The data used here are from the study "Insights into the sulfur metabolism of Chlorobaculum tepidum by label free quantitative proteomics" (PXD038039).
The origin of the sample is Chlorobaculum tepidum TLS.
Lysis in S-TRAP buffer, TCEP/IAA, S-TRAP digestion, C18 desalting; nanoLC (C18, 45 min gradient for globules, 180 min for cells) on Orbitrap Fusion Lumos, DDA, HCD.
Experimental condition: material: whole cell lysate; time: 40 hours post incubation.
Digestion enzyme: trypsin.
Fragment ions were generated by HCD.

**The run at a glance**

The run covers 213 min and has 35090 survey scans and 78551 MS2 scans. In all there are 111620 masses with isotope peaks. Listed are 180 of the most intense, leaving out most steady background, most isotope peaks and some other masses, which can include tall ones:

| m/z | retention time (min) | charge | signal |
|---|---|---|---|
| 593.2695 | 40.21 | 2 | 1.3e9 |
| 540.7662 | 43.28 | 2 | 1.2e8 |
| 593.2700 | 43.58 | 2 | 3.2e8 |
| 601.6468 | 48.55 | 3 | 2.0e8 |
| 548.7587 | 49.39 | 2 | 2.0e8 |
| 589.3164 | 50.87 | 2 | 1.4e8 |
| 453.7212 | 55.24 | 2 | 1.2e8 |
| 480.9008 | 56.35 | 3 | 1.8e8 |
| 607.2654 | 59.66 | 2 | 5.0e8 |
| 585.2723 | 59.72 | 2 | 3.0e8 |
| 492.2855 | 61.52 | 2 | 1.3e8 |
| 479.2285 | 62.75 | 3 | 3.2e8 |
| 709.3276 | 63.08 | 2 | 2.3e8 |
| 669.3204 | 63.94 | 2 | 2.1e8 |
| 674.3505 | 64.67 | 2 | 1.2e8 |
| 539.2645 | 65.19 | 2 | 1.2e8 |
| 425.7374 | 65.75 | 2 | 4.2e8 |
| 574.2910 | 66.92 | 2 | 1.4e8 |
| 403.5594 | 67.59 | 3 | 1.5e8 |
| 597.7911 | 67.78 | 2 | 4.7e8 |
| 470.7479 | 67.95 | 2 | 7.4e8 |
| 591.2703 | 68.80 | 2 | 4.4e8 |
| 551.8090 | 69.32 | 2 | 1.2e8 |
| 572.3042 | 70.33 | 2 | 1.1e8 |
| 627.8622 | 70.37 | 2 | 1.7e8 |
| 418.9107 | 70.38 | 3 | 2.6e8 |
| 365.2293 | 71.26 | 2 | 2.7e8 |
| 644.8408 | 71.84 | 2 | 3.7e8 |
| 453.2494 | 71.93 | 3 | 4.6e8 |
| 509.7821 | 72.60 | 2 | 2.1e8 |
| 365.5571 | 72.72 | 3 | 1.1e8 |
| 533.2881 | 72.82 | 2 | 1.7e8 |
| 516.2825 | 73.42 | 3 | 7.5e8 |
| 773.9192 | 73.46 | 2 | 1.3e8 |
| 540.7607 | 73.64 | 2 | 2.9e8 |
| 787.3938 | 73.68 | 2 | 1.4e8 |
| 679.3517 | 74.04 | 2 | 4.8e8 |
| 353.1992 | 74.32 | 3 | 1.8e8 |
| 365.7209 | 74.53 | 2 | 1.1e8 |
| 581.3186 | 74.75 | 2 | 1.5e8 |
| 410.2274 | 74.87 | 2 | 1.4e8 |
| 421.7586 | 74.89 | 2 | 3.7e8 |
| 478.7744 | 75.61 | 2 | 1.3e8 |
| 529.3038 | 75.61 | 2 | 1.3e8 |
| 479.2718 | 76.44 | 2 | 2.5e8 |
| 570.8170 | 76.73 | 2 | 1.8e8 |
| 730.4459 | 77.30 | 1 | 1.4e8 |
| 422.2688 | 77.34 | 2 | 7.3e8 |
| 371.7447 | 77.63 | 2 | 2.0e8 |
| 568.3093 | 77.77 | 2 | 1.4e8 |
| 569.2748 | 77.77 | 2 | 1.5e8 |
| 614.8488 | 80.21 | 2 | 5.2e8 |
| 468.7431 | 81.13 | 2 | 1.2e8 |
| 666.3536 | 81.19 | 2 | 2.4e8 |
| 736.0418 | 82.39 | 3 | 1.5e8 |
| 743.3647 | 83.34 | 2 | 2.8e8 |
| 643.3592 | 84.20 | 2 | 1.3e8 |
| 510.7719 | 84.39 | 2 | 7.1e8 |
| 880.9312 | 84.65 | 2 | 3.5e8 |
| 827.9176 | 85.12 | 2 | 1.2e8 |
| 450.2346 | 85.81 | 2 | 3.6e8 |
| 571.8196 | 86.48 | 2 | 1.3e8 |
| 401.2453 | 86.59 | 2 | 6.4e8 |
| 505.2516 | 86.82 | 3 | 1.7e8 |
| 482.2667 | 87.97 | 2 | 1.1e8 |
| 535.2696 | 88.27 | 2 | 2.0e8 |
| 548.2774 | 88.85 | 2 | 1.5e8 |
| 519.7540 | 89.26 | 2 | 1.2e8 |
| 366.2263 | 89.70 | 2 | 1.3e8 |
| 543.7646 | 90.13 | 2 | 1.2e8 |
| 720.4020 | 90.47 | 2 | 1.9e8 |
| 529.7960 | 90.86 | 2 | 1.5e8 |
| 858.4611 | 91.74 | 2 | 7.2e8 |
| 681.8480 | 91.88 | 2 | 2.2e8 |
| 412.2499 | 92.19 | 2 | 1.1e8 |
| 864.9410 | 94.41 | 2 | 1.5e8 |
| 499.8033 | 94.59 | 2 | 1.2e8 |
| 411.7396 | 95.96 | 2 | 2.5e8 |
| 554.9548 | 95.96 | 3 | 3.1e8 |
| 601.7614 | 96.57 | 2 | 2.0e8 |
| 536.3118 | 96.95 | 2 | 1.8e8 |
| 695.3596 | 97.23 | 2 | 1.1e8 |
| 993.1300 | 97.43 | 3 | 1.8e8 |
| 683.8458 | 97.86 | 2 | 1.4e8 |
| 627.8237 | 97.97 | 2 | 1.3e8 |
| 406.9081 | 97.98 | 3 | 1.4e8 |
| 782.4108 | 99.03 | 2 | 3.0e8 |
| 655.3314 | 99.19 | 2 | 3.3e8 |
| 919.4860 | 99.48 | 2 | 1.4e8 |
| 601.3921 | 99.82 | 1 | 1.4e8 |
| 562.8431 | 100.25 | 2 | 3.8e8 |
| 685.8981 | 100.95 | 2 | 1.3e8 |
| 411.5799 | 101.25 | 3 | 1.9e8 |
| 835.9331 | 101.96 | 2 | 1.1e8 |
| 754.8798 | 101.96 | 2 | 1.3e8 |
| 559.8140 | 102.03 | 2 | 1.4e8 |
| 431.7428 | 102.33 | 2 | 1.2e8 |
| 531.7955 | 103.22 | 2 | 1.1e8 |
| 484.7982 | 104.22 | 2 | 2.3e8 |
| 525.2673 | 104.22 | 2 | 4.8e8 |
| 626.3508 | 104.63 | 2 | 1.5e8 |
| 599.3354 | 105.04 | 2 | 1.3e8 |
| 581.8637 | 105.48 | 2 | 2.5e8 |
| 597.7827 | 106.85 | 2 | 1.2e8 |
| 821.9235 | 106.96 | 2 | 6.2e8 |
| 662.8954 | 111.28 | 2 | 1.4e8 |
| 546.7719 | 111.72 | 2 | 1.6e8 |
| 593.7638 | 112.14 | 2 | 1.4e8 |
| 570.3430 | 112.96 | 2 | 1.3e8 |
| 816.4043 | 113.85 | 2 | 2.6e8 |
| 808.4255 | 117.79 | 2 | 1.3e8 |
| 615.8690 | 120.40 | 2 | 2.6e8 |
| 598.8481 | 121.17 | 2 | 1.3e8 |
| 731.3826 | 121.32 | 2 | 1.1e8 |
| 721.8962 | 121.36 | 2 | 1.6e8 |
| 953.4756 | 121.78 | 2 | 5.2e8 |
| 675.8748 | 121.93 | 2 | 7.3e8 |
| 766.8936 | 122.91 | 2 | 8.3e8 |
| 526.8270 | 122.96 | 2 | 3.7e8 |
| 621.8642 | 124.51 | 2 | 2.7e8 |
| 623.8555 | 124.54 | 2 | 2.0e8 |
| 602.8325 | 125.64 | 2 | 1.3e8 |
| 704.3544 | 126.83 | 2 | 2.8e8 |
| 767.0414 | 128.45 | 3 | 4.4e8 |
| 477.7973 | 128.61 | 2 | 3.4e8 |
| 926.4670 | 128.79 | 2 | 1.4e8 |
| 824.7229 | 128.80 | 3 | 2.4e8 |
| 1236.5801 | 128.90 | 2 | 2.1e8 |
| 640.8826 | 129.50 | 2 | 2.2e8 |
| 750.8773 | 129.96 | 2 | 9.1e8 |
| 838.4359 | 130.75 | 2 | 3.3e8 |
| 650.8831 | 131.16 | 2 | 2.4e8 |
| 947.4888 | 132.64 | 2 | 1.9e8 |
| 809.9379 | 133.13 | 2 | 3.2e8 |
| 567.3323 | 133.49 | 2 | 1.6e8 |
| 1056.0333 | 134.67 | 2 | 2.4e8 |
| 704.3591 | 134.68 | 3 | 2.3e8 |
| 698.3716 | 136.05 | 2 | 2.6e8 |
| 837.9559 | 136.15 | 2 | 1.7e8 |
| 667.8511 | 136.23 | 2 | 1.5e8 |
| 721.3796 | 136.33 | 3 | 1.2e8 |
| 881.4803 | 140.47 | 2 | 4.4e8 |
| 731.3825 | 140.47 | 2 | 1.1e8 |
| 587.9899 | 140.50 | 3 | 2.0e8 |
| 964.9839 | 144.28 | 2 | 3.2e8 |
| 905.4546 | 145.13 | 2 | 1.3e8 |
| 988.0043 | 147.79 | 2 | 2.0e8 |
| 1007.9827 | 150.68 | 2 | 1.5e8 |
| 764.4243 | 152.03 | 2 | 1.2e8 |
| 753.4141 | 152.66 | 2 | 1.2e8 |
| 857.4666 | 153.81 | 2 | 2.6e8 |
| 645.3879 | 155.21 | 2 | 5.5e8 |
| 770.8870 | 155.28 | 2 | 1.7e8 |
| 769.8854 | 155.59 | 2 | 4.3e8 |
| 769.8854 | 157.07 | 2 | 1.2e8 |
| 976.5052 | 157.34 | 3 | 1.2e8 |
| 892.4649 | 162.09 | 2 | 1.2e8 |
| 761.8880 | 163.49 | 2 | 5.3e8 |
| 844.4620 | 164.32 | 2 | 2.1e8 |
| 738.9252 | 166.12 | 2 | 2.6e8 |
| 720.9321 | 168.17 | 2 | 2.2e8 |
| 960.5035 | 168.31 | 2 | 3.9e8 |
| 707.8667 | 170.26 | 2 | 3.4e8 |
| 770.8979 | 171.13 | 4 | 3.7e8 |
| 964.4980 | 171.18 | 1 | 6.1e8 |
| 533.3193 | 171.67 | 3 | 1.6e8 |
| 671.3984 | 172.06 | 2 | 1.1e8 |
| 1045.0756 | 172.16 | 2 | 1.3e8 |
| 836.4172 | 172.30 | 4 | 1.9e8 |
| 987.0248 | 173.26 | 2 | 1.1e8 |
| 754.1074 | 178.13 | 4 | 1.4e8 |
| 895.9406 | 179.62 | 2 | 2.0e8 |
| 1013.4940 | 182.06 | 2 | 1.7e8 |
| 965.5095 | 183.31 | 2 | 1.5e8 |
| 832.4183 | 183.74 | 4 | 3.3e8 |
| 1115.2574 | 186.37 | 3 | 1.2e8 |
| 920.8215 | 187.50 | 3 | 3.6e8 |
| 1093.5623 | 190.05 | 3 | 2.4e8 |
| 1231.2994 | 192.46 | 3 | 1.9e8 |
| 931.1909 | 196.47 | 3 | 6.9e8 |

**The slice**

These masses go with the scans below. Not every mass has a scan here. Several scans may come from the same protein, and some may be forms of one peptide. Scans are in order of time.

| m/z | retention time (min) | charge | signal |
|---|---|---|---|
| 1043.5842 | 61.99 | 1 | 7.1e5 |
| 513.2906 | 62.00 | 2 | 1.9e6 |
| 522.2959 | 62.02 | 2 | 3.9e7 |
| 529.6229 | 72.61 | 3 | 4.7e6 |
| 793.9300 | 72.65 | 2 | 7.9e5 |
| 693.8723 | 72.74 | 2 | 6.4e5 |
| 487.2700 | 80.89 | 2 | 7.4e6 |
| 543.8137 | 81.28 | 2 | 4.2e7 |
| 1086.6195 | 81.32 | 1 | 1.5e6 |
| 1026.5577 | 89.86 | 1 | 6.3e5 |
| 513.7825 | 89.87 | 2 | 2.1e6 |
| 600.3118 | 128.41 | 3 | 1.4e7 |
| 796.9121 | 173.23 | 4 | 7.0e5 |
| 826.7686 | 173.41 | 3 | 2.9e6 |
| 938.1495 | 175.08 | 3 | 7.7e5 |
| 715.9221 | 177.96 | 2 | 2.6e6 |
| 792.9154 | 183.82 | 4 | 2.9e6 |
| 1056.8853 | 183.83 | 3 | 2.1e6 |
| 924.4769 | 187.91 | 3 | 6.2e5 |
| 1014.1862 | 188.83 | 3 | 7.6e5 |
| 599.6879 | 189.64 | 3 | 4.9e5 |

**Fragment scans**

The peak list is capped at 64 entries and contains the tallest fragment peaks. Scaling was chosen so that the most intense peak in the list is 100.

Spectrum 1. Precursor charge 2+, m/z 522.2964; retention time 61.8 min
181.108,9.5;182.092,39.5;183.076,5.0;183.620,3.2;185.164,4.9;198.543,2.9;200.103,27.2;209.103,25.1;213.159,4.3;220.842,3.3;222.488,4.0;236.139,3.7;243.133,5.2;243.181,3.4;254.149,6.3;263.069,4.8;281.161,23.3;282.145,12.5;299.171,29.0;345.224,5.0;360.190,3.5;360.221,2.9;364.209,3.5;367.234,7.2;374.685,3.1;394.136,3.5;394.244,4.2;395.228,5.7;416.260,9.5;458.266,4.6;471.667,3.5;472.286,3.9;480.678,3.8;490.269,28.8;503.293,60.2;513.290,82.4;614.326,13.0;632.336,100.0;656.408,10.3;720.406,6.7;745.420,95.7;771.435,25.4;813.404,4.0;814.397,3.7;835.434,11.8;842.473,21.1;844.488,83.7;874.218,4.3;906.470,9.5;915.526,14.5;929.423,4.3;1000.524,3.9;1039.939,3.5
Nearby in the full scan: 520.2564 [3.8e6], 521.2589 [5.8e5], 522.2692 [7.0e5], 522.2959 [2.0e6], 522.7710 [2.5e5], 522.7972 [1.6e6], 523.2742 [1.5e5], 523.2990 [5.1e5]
ID: QAVIESAAVR
ID confidence: confident
Assigned peaks:
* 345.224 = y3
* 416.260 = y4
* 503.293 = y5
* 632.336 = y6
* 745.420 = y7
* 844.488 = y8
* 915.526 = y9
* 458.266 = y9^2
* 200.103 = b2
* 299.171 = b3
* 614.326 = y6-H2O
* 364.209 = y7-H2O^2
* 182.092 = b2-H2O
* 183.076 = b2-NH3
* 281.161 = b3-H2O
* 282.145 = b3-NH3
* 394.244 = b4-H2O
* 395.228 = b4-NH3
* 513.290 = precursor-H2O^2
* 185.164 = int VI-CO
* 213.159 = int VI
* 243.133 = int IE

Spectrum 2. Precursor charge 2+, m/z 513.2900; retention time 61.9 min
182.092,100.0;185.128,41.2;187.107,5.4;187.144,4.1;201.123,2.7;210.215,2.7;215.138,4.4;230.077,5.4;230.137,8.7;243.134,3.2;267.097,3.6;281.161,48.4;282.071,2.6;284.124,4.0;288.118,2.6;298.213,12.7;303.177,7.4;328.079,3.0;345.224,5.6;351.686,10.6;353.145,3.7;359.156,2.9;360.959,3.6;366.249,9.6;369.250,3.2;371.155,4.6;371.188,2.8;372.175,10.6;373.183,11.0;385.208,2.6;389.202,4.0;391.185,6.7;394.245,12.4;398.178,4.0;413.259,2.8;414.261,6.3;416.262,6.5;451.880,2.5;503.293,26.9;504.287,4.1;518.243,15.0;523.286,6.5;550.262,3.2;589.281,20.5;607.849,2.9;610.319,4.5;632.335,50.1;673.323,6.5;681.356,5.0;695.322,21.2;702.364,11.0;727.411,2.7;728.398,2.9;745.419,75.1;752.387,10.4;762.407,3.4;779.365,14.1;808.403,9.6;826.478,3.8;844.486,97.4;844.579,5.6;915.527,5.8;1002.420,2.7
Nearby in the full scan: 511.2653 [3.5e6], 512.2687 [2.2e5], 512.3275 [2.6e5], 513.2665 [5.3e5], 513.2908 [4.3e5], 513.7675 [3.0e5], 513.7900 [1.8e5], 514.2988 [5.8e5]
ID: no reliable match

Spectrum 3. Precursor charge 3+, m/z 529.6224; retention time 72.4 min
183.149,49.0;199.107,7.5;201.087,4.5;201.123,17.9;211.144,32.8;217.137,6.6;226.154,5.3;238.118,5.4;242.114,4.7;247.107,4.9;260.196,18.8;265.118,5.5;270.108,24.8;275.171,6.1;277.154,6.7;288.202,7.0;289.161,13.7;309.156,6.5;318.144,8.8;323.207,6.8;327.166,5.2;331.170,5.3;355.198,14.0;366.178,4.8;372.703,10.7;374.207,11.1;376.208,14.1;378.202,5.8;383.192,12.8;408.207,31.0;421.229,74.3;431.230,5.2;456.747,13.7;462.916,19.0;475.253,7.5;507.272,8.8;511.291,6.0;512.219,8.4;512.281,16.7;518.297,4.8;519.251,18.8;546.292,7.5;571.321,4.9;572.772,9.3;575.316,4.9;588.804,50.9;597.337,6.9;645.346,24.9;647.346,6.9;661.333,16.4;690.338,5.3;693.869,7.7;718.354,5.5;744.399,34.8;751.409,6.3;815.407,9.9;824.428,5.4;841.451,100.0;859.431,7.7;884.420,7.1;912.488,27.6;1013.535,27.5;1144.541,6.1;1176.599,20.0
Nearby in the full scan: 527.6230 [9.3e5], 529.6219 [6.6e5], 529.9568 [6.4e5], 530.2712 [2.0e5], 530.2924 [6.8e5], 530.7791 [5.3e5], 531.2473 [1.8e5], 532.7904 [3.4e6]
ID: ISPLYTAPPKTENR
ID confidence: confident
Assigned peaks:
* 289.161 = y2
* 519.251 = y4
* 647.346 = y5
* 744.399 = y6
* 372.703 = y6^2
* 841.451 = y7
* 421.229 = y7^2
* 912.488 = y8
* 456.747 = y8^2
* 1013.535 = y9
* 507.272 = y9^2
* 1176.599 = y10
* 588.804 = y10^2
* 645.346 = y11^2
* 693.869 = y12^2
* 462.916 = y12^3
* 201.123 = b2
* 824.428 = y7-NH3
* 183.149 = int PL-CO
* 211.144 = int PL
* 226.154 = int PK
* 247.107 = int YT-H2O
* 265.118 = int YT
* 277.154 = int LY
* 323.207 = int PPK
* 374.207 = int PLY
* 378.202 = int LYT
* 475.253 = int PLYT
* 546.292 = int PLYTA

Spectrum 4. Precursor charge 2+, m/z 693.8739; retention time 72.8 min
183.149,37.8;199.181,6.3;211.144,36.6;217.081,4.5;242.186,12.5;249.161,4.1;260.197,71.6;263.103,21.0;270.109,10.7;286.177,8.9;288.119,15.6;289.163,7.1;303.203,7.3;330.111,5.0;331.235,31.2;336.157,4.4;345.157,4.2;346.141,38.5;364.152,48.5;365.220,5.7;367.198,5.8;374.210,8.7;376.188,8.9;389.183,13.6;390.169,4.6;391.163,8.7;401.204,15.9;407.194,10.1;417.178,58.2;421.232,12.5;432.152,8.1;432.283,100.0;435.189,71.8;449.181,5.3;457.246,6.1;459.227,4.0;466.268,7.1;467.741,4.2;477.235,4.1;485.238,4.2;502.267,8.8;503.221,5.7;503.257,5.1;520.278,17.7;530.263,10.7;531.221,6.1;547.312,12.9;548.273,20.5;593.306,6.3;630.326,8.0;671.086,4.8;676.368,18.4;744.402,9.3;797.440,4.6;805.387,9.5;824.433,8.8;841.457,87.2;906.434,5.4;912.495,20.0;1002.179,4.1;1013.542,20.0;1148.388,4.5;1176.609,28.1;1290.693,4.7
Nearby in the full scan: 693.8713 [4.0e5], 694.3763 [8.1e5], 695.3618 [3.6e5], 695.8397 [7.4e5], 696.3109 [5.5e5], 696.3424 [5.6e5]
Compared with scan 3, the neutral mass is about 200.11 Da lighter. Shared peaks include that scan's y2, y6, y7, y7^2, y8, y9 and y10.
ID: PLYTAPPKTENR
ID confidence: confident
Assigned peaks:
* 289.163 = y2
* 744.402 = y6
* 841.457 = y7
* 421.232 = y7^2
* 912.495 = y8
* 1013.542 = y9
* 1176.609 = y10
* 211.144 = b2
* 374.210 = b3
* 630.326 = y5-NH3
* 824.433 = y7-NH3
* 457.246 = b4-H2O
* 183.149 = a2
* 336.157 = int YTA
* 367.198 = int TAPP

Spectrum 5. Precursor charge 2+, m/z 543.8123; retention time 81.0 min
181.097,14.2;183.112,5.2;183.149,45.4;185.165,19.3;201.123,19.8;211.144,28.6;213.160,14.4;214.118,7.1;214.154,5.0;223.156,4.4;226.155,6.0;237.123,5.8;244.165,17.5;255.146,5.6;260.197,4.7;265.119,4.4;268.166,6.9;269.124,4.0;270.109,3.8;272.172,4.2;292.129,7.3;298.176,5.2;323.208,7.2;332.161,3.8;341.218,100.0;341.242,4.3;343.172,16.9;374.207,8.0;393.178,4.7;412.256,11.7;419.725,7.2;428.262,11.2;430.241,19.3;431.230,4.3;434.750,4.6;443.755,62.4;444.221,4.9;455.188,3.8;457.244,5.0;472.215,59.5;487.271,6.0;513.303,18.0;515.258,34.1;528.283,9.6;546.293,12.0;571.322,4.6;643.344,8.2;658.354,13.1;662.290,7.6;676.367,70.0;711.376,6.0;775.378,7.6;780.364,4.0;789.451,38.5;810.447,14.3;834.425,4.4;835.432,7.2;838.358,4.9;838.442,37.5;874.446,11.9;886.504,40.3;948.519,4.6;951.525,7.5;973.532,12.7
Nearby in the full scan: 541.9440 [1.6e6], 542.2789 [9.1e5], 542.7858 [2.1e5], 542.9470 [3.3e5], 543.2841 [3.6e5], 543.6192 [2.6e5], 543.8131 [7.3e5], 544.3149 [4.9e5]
Relative to scan 3, this peptide measures about 500.24 Da lighter. The peaks in common include that scan's b2. Shifted by that mass: that scan's y6 to 244.165 (y2 here), y7 to 341.218 (y3 here), y8 to 412.256 (y4 here), y9 to 513.303 (y5 here), y10 to 676.367 (y6 here).
ID: ISPLYTAPPK
ID confidence: confident
Assigned peaks:
* 244.165 = y2
* 341.218 = y3
* 412.256 = y4
* 513.303 = y5
* 676.367 = y6
* 789.451 = y7
* 886.504 = y8
* 443.755 = y8^2
* 973.532 = y9
* 487.271 = y9^2
* 201.123 = b2
* 298.176 = b3
* 226.155 = y2-H2O
* 323.208 = y3-H2O
* 658.354 = y6-H2O
* 434.750 = y8-H2O^2
* 183.112 = b2-H2O
* 183.149 = int PL-CO
* 211.144 = int PL
* 237.123 = int YT-CO
* 265.119 = int YT
* 374.207 = int PLY
* 546.293 = int PLYTA
* 643.344 = int PLYTAP

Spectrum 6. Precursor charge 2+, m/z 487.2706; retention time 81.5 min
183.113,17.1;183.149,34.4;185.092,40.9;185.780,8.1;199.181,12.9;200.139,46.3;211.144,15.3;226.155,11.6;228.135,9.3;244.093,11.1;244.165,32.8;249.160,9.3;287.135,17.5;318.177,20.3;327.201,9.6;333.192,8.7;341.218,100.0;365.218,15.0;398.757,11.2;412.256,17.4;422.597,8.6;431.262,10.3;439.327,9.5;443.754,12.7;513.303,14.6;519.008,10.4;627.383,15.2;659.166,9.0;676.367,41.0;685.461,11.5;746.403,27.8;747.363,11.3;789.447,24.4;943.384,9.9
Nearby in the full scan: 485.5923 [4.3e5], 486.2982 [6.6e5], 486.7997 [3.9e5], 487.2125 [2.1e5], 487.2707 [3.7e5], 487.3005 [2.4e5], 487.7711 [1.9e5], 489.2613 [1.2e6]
Relative to scan 5, this peptide measures about 113.08 Da lighter. Shared peaks include that scan's y2, y3, y4, y5, y6, y7 and y8^2. Shifted by that mass: scan 5's b3 to 185.092 (b2 here).
ID: SPLYTAPPK
ID confidence: confident
Assigned peaks:
* 244.165 = y2
* 341.218 = y3
* 412.256 = y4
* 513.303 = y5
* 676.367 = y6
* 789.447 = y7
* 443.754 = y8^2
* 185.092 = b2
* 226.155 = y2-H2O
* 183.149 = int PL-CO
* 211.144 = int PL

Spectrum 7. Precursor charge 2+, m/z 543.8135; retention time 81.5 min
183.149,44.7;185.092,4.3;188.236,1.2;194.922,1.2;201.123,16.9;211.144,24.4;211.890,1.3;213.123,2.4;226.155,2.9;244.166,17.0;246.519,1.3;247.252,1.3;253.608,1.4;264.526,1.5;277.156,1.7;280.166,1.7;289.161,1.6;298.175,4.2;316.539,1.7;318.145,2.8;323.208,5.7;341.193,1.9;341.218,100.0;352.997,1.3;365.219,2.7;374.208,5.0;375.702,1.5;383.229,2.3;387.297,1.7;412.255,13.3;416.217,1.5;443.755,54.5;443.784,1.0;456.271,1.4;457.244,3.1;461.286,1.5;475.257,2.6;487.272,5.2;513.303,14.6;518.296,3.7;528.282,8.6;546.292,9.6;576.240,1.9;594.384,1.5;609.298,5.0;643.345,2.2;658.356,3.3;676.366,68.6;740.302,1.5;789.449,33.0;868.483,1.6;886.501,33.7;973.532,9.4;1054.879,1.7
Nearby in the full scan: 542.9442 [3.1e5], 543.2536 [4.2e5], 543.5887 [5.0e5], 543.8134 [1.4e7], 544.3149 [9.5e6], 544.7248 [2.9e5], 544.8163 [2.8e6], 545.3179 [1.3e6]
The same precursor as scan 5. Shared peaks include that scan's y4, y5, y6, y7, y8, y8^2, y9 and y9^2.
ID: ISPLYTAPPK
ID confidence: confident
Assigned peaks:
* 244.166 = y2
* 341.218 = y3
* 412.255 = y4
* 513.303 = y5
* 676.366 = y6
* 789.449 = y7
* 886.501 = y8
* 443.755 = y8^2
* 973.532 = y9
* 487.272 = y9^2
* 201.123 = b2
* 298.175 = b3
* 226.155 = y2-H2O
* 323.208 = y3-H2O
* 658.356 = y6-H2O
* 280.166 = b3-H2O
* 183.149 = int PL-CO
* 185.092 = int SP
* 211.144 = int PL
* 277.156 = int LY
* 374.208 = int PLY
* 475.257 = int PLYT
* 546.292 = int PLYTA
* 643.345 = int PLYTAP

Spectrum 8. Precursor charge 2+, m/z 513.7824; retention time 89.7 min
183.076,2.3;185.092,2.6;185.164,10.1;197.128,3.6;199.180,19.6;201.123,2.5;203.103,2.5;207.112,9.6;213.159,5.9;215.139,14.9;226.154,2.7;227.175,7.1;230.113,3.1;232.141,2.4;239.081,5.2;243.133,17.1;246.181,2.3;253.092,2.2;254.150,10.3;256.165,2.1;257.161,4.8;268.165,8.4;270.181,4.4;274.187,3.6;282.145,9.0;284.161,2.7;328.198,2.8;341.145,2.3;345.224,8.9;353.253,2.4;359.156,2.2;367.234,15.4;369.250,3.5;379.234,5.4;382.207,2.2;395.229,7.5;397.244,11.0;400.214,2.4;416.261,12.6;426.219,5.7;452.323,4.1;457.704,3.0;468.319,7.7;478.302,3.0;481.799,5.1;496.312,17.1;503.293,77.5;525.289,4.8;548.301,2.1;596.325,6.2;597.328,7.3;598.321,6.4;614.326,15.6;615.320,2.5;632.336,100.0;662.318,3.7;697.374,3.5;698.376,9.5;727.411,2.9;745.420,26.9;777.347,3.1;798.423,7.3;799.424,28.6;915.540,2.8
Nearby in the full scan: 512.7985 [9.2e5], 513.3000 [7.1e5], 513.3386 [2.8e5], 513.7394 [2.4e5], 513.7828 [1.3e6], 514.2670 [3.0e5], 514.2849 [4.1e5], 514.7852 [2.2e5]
Compared with scan 1, the neutral mass is about 17.03 Da lighter. Shared peaks include that scan's y3, y4, y5, y6 and y7. Shifted by that mass: that scan's b2 to 183.076, b3 to 282.145.
ID: [-17.0265]-QAVIESAAVR
ID confidence: confident
Assigned peaks:
* 274.187 = y2
* 345.224 = y3
* 416.261 = y4
* 503.293 = y5
* 632.336 = y6
* 745.420 = y7
* 183.076 = b2
* 282.145 = b3
* 395.229 = b4
* 257.161 = y2-NH3
* 328.198 = y3-NH3
* 614.326 = y6-H2O
* 727.411 = y7-H2O
* 254.150 = a3
* 367.234 = a4
* 185.164 = int VI-CO
* 213.159 = int VI
* 215.139 = int IE-CO
* 230.113 = int SAA
* 243.133 = int IE
* 359.156 = int ESAA

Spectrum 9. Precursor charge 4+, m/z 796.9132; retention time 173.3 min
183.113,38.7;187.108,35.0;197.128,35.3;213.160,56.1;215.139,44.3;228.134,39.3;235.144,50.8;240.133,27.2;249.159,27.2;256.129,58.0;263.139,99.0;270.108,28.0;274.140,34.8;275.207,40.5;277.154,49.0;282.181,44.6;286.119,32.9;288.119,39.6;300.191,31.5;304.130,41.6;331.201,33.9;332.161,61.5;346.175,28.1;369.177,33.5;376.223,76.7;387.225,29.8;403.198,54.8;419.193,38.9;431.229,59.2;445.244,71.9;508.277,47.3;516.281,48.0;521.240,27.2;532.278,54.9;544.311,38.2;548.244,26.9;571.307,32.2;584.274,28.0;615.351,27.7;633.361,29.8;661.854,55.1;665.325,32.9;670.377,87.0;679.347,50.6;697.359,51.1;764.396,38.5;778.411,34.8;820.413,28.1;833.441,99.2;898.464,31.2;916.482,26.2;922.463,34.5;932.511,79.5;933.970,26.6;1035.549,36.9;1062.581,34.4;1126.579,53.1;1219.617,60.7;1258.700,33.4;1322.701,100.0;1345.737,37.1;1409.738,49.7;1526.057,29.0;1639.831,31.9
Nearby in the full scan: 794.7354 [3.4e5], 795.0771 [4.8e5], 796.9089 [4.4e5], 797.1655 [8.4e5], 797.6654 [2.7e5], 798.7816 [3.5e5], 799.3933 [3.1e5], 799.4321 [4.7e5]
ID: DLKDVVYVTADVAGVTESPVYAM[+15.9949]LELDKK
ID confidence: probable
Assigned peaks:
* 275.207 = y2
* 1126.579 = y9
* 1322.701 = y11
* 661.854 = y11^2
* 1409.738 = y12
* 1639.831 = y14
* 820.413 = y14^2
* 898.464 = y16^2
* 933.970 = y17^2
* 571.307 = b5
* 670.377 = b6
* 833.441 = b7
* 932.511 = b8
* 1219.617 = b11
* 187.108 = y3-NH3^2
* 1062.581 = y9-CH4SO
* 1258.700 = y11-CH4SO
* 1345.737 = y12-CH4SO
* 277.154 = b5-H2O^2
* 508.277 = b9-H2O^2
* 764.396 = b15-H2O^2
* 228.134 = int VAG
* 270.108 = int TAD-H2O
* 288.119 = int TAD
* 332.161 = int AM[+15.9949]L
* 431.229 = int PVYA

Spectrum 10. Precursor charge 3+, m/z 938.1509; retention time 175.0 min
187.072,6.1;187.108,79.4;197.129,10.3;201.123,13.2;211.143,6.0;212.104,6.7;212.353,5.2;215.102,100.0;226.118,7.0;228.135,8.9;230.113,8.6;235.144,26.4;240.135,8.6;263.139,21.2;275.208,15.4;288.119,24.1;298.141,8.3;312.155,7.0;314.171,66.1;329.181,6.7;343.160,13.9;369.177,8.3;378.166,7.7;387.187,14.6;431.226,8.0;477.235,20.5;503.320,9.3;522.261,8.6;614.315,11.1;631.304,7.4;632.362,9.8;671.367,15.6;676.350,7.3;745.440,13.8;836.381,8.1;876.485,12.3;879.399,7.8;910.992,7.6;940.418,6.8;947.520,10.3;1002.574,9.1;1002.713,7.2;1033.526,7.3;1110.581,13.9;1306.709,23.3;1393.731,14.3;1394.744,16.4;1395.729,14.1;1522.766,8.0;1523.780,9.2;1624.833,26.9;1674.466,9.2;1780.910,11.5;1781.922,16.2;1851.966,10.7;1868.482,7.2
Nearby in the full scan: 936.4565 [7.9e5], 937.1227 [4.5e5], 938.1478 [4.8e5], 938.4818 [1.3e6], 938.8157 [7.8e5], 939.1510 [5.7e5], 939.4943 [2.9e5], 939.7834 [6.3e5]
ID: DVVYVTADVAGVTESPVYAMLELDKK
ID confidence: confident
Assigned peaks:
* 275.208 = y2
* 503.320 = y4
* 632.362 = y5
* 745.440 = y6
* 876.485 = y7
* 947.520 = y8
* 1110.581 = y9
* 1306.709 = y11
* 1393.731 = y12
* 1522.766 = y13
* 215.102 = b2
* 314.171 = b3
* 477.235 = b4
* 1033.526 = b10
* 187.108 = a2
* 187.072 = int AD
* 197.129 = int PV
* 201.123 = int VT
* 228.135 = int VAG
* 235.144 = int VY-CO
* 263.139 = int VY
* 288.119 = int TAD
* 329.181 = int AGVT
* 343.160 = int DVAG
* 387.187 = int VTAD
* 431.226 = int PVYA
* 1394.744 = y12 iso1
* 1523.780 = y13 iso1

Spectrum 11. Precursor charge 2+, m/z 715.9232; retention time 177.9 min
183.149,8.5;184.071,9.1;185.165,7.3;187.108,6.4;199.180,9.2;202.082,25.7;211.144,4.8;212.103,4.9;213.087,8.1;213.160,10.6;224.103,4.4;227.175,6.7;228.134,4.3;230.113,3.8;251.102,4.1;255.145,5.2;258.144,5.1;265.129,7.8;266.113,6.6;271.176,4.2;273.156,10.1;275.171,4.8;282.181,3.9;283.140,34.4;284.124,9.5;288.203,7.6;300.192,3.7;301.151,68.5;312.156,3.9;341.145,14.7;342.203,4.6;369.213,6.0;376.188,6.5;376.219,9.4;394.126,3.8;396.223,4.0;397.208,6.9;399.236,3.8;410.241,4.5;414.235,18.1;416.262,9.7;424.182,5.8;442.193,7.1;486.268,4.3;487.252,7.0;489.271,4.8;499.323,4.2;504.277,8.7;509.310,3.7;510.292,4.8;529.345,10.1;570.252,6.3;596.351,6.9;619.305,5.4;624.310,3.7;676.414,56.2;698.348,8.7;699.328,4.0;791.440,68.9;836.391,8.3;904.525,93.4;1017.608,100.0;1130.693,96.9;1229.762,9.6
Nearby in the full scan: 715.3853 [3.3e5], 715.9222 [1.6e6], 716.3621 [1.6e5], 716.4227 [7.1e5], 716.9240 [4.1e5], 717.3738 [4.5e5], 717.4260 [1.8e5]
ID: NSVLLIDFIQIR
ID confidence: confident
Assigned peaks:
* 288.203 = y2
* 416.262 = y3
* 529.345 = y4
* 676.414 = y5
* 791.440 = y6
* 396.223 = y6^2
* 904.525 = y7
* 1017.608 = y8
* 509.310 = y8^2
* 1130.693 = y9
* 1229.762 = y10
* 202.082 = b2
* 301.151 = b3
* 414.235 = b4
* 271.176 = y2-NH3
* 399.236 = y3-NH3
* 184.071 = b2-H2O
* 283.140 = b3-H2O
* 284.124 = b3-NH3
* 397.208 = b4-NH3
* 510.292 = b5-NH3
* 273.156 = a3
* 185.165 = int VL-CO
* 187.108 = int SV
* 199.180 = int LL-CO
* 213.160 = int VL
* 227.175 = int LL
* 282.181 = int SVL-H2O
* 300.192 = int SVL
* 342.203 = int LID
* 376.188 = int IDF
* 489.271 = int LIDF

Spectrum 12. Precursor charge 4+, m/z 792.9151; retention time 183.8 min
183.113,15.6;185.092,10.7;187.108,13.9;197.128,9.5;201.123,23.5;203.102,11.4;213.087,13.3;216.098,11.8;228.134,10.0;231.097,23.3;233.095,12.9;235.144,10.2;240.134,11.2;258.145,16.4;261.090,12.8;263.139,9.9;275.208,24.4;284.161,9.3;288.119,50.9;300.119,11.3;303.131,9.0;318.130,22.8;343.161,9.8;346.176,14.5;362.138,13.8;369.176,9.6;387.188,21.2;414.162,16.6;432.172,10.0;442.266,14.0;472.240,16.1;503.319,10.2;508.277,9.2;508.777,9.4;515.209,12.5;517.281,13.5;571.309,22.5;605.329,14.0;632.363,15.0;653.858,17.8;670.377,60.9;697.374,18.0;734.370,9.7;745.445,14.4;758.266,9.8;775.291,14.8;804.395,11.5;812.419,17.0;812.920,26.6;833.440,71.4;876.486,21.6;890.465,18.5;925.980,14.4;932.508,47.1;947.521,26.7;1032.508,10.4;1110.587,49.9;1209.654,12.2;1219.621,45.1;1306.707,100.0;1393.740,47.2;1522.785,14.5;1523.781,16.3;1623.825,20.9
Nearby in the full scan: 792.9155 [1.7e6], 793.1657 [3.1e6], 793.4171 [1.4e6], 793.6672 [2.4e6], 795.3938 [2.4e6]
Against scan 9, this peptide measures about 15.99 Da lighter. Recurring here: that scan's b5, b6, b7, b8, b11 and y2. Moved by the same mass, divided by the ion's charge: that scan's y9 to 1110.587, y11 to 1306.707, y11^2 to 653.858, y12 to 1393.740, y14 to 1623.825.
ID: DLKDVVYVTADVAGVTESPVYAMLELDKK
ID confidence: confident
Assigned peaks:
* 275.208 = y2
* 503.319 = y4
* 632.363 = y5
* 745.445 = y6
* 876.486 = y7
* 947.521 = y8
* 1110.587 = y9
* 1209.654 = y10
* 605.329 = y10^2
* 1306.707 = y11
* 653.858 = y11^2
* 1393.740 = y12
* 697.374 = y12^2
* 1522.785 = y13
* 1623.825 = y14
* 812.419 = y14^2
* 890.465 = y16^2
* 925.980 = y17^2
* 472.240 = b4
* 571.309 = b5
* 670.377 = b6
* 833.440 = b7
* 932.508 = b8
* 517.281 = b9^2
* 1219.621 = b11
* 187.108 = y3-NH3^2
* 508.277 = b9-H2O^2
* 201.123 = a2
* 185.092 = int SP
* 197.128 = int PV
* 203.102 = int TE-CO
* 213.087 = int TE-H2O
* 228.134 = int VAG
* 231.097 = int TE
* 235.144 = int VY-CO
* 240.134 = int GVT-H2O
* 258.145 = int GVT
* 263.139 = int VY
* 284.161 = int SPV
* 288.119 = int TAD
* 300.119 = int TES-H2O
* 318.130 = int TES
* 343.161 = int DVAG
* 387.188 = int VTAD
* 442.266 = int KDVV
* 508.777 = b9-H2O^2 iso1
* 812.920 = y14^2 iso1
* 1523.781 = y13 iso1

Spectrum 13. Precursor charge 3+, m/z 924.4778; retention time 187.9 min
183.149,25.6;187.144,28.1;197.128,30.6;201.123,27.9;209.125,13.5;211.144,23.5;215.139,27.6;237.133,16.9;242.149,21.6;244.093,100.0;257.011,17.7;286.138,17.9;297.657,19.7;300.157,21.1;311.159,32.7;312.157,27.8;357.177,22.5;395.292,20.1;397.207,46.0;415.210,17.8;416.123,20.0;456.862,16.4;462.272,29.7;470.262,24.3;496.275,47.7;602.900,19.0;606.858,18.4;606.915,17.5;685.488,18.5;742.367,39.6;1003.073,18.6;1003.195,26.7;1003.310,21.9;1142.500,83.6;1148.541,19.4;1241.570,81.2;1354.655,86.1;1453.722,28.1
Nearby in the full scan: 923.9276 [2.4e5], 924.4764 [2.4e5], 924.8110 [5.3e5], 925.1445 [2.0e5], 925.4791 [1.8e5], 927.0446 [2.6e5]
ID: AGDLLQIELLDHVIVGNNDWFSFR
ID confidence: probable
Assigned peaks:
* 742.367 = y5
* 1142.500 = y9
* 1241.570 = y10
* 1354.655 = y11
* 1453.722 = y12
* 244.093 = b3
* 357.177 = b4
* 470.262 = b5
* 286.138 = int GDL

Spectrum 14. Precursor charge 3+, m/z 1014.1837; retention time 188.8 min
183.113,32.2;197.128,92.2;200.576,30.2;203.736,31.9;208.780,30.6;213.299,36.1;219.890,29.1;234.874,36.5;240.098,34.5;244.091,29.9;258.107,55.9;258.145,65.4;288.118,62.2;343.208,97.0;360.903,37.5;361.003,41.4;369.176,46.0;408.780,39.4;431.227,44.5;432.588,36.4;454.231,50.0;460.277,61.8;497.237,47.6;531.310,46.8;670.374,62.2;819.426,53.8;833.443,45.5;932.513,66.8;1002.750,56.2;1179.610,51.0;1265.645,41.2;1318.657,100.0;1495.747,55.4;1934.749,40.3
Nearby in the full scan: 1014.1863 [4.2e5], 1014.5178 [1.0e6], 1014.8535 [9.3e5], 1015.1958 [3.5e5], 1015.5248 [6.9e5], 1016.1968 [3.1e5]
Compared with scan 12, the neutral mass is about 128.10 Da lighter. Recurring here: that scan's b6, b7 and b8. Shifted by that mass: scan 12's y8 to 819.426 (y7 here), y12 to 1265.645 (y11 here), y14 to 1495.747 (y13 here).
ID: DLKDVVYVTADVAGVTESPVYAMLELDK
ID confidence: possible
Assigned peaks:
* 819.426 = y7
* 1265.645 = y11
* 1495.747 = y13
* 670.374 = b6
* 833.443 = b7
* 932.513 = b8
* 454.231 = b4-H2O
* 258.145 = int GVT
* 288.118 = int TAD
* 431.227 = int PVYA

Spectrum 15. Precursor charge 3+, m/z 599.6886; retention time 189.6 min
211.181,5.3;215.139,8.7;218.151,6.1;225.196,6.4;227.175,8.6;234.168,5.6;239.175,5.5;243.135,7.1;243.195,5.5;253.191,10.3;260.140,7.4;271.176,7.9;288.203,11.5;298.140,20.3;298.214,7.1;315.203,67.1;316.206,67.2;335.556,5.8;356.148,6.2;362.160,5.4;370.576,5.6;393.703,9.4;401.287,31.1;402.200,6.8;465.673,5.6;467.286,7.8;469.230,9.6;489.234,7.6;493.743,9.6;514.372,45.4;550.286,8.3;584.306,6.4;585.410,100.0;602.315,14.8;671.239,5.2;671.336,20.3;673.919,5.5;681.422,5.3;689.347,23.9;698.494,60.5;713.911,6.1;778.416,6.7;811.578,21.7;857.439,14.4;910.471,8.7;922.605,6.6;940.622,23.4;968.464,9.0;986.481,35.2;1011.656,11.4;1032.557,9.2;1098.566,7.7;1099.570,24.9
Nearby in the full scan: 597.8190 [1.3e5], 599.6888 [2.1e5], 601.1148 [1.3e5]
ID: SGKESLSPAELLALILR
ID confidence: confident
Assigned peaks:
* 288.203 = y2
* 401.287 = y3
* 514.372 = y4
* 585.410 = y5
* 698.494 = y6
* 811.578 = y7
* 940.622 = y8
* 1011.656 = y9
* 402.200 = b4
* 489.234 = b5
* 602.315 = b6
* 689.347 = b7
* 393.703 = b8^2
* 857.439 = b9
* 986.481 = b10
* 493.743 = b10^2
* 1099.570 = b11
* 550.286 = b11^2
* 271.176 = y2-NH3
* 922.605 = y8-H2O
* 584.306 = b6-H2O
* 671.336 = b7-H2O
* 968.464 = b10-H2O
* 215.139 = int EL-CO
* 227.175 = int LL
* 243.135 = int EL
* 298.140 = int PAE
* 298.214 = int LLA

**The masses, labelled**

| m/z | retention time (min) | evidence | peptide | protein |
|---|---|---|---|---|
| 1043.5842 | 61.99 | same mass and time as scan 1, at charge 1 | QAVIESAAVR | AcrB/AcrD/AcrF family protein (Q8KAV4) |
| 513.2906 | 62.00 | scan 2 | unassigned | - |
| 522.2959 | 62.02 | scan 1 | QAVIESAAVR | AcrB/AcrD/AcrF family protein (Q8KAV4) |
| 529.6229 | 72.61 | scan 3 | ISPLYTAPPKTENR | AcrB/AcrD/AcrF family protein (Q8KAV4) |
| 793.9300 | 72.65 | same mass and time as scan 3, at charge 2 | ISPLYTAPPKTENR | AcrB/AcrD/AcrF family protein (Q8KAV4) |
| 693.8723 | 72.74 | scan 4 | PLYTAPPKTENR | AcrB/AcrD/AcrF family protein (Q8KAV4) |
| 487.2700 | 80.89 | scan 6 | SPLYTAPPK | AcrB/AcrD/AcrF family protein (Q8KAV4) |
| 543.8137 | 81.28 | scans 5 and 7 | ISPLYTAPPK | AcrB/AcrD/AcrF family protein (Q8KAV4) |
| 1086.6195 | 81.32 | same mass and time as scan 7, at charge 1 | ISPLYTAPPK | AcrB/AcrD/AcrF family protein (Q8KAV4) |
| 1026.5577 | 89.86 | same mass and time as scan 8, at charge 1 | [-17.0265]-QAVIESAAVR | AcrB/AcrD/AcrF family protein (Q8KAV4) |
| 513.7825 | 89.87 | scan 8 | [-17.0265]-QAVIESAAVR | AcrB/AcrD/AcrF family protein (Q8KAV4) |
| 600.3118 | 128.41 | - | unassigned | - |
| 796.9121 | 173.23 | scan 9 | DLKDVVYVTADVAGVTESPVYAM[+15.9949]LELDKK | AcrB/AcrD/AcrF family protein (Q8KAV4) |
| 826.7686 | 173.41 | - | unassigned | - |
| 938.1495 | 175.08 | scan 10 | DVVYVTADVAGVTESPVYAMLELDKK | AcrB/AcrD/AcrF family protein (Q8KAV4) |
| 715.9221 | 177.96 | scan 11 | NSVLLIDFIQIR | AcrB/AcrD/AcrF family protein (Q8KAV4) |
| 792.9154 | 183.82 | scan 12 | DLKDVVYVTADVAGVTESPVYAMLELDKK | AcrB/AcrD/AcrF family protein (Q8KAV4) |
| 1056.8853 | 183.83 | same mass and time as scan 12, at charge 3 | DLKDVVYVTADVAGVTESPVYAMLELDKK | AcrB/AcrD/AcrF family protein (Q8KAV4) |
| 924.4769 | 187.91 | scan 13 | AGDLLQIELLDHVIVGNNDWFSFR | CT0611 |
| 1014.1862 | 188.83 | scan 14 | DLKDVVYVTADVAGVTESPVYAMLELDK (uncertain) | AcrB/AcrD/AcrF family protein (Q8KAV4), if the peptide is right |
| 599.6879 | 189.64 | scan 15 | SGKESLSPAELLALILR | CT0611 |

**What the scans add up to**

- Scans 1, 3, 4, 5, 6, 7, 8, 9, 10, 11 and 12: 8 peptides of AcrB/AcrD/AcrF family protein (CT2047, Q8KAV4). These scans cover residues 840-868, 880-893, 980-991 and 1000-1009 of its 1077 residues. Scan 14 may belong here too.
- Scans 13 and 15: 2 peptides of UPF0758 protein CT0611 (CT0611, Q8KES1). These scans cover residues 19-35 and 194-217 of its 222 residues.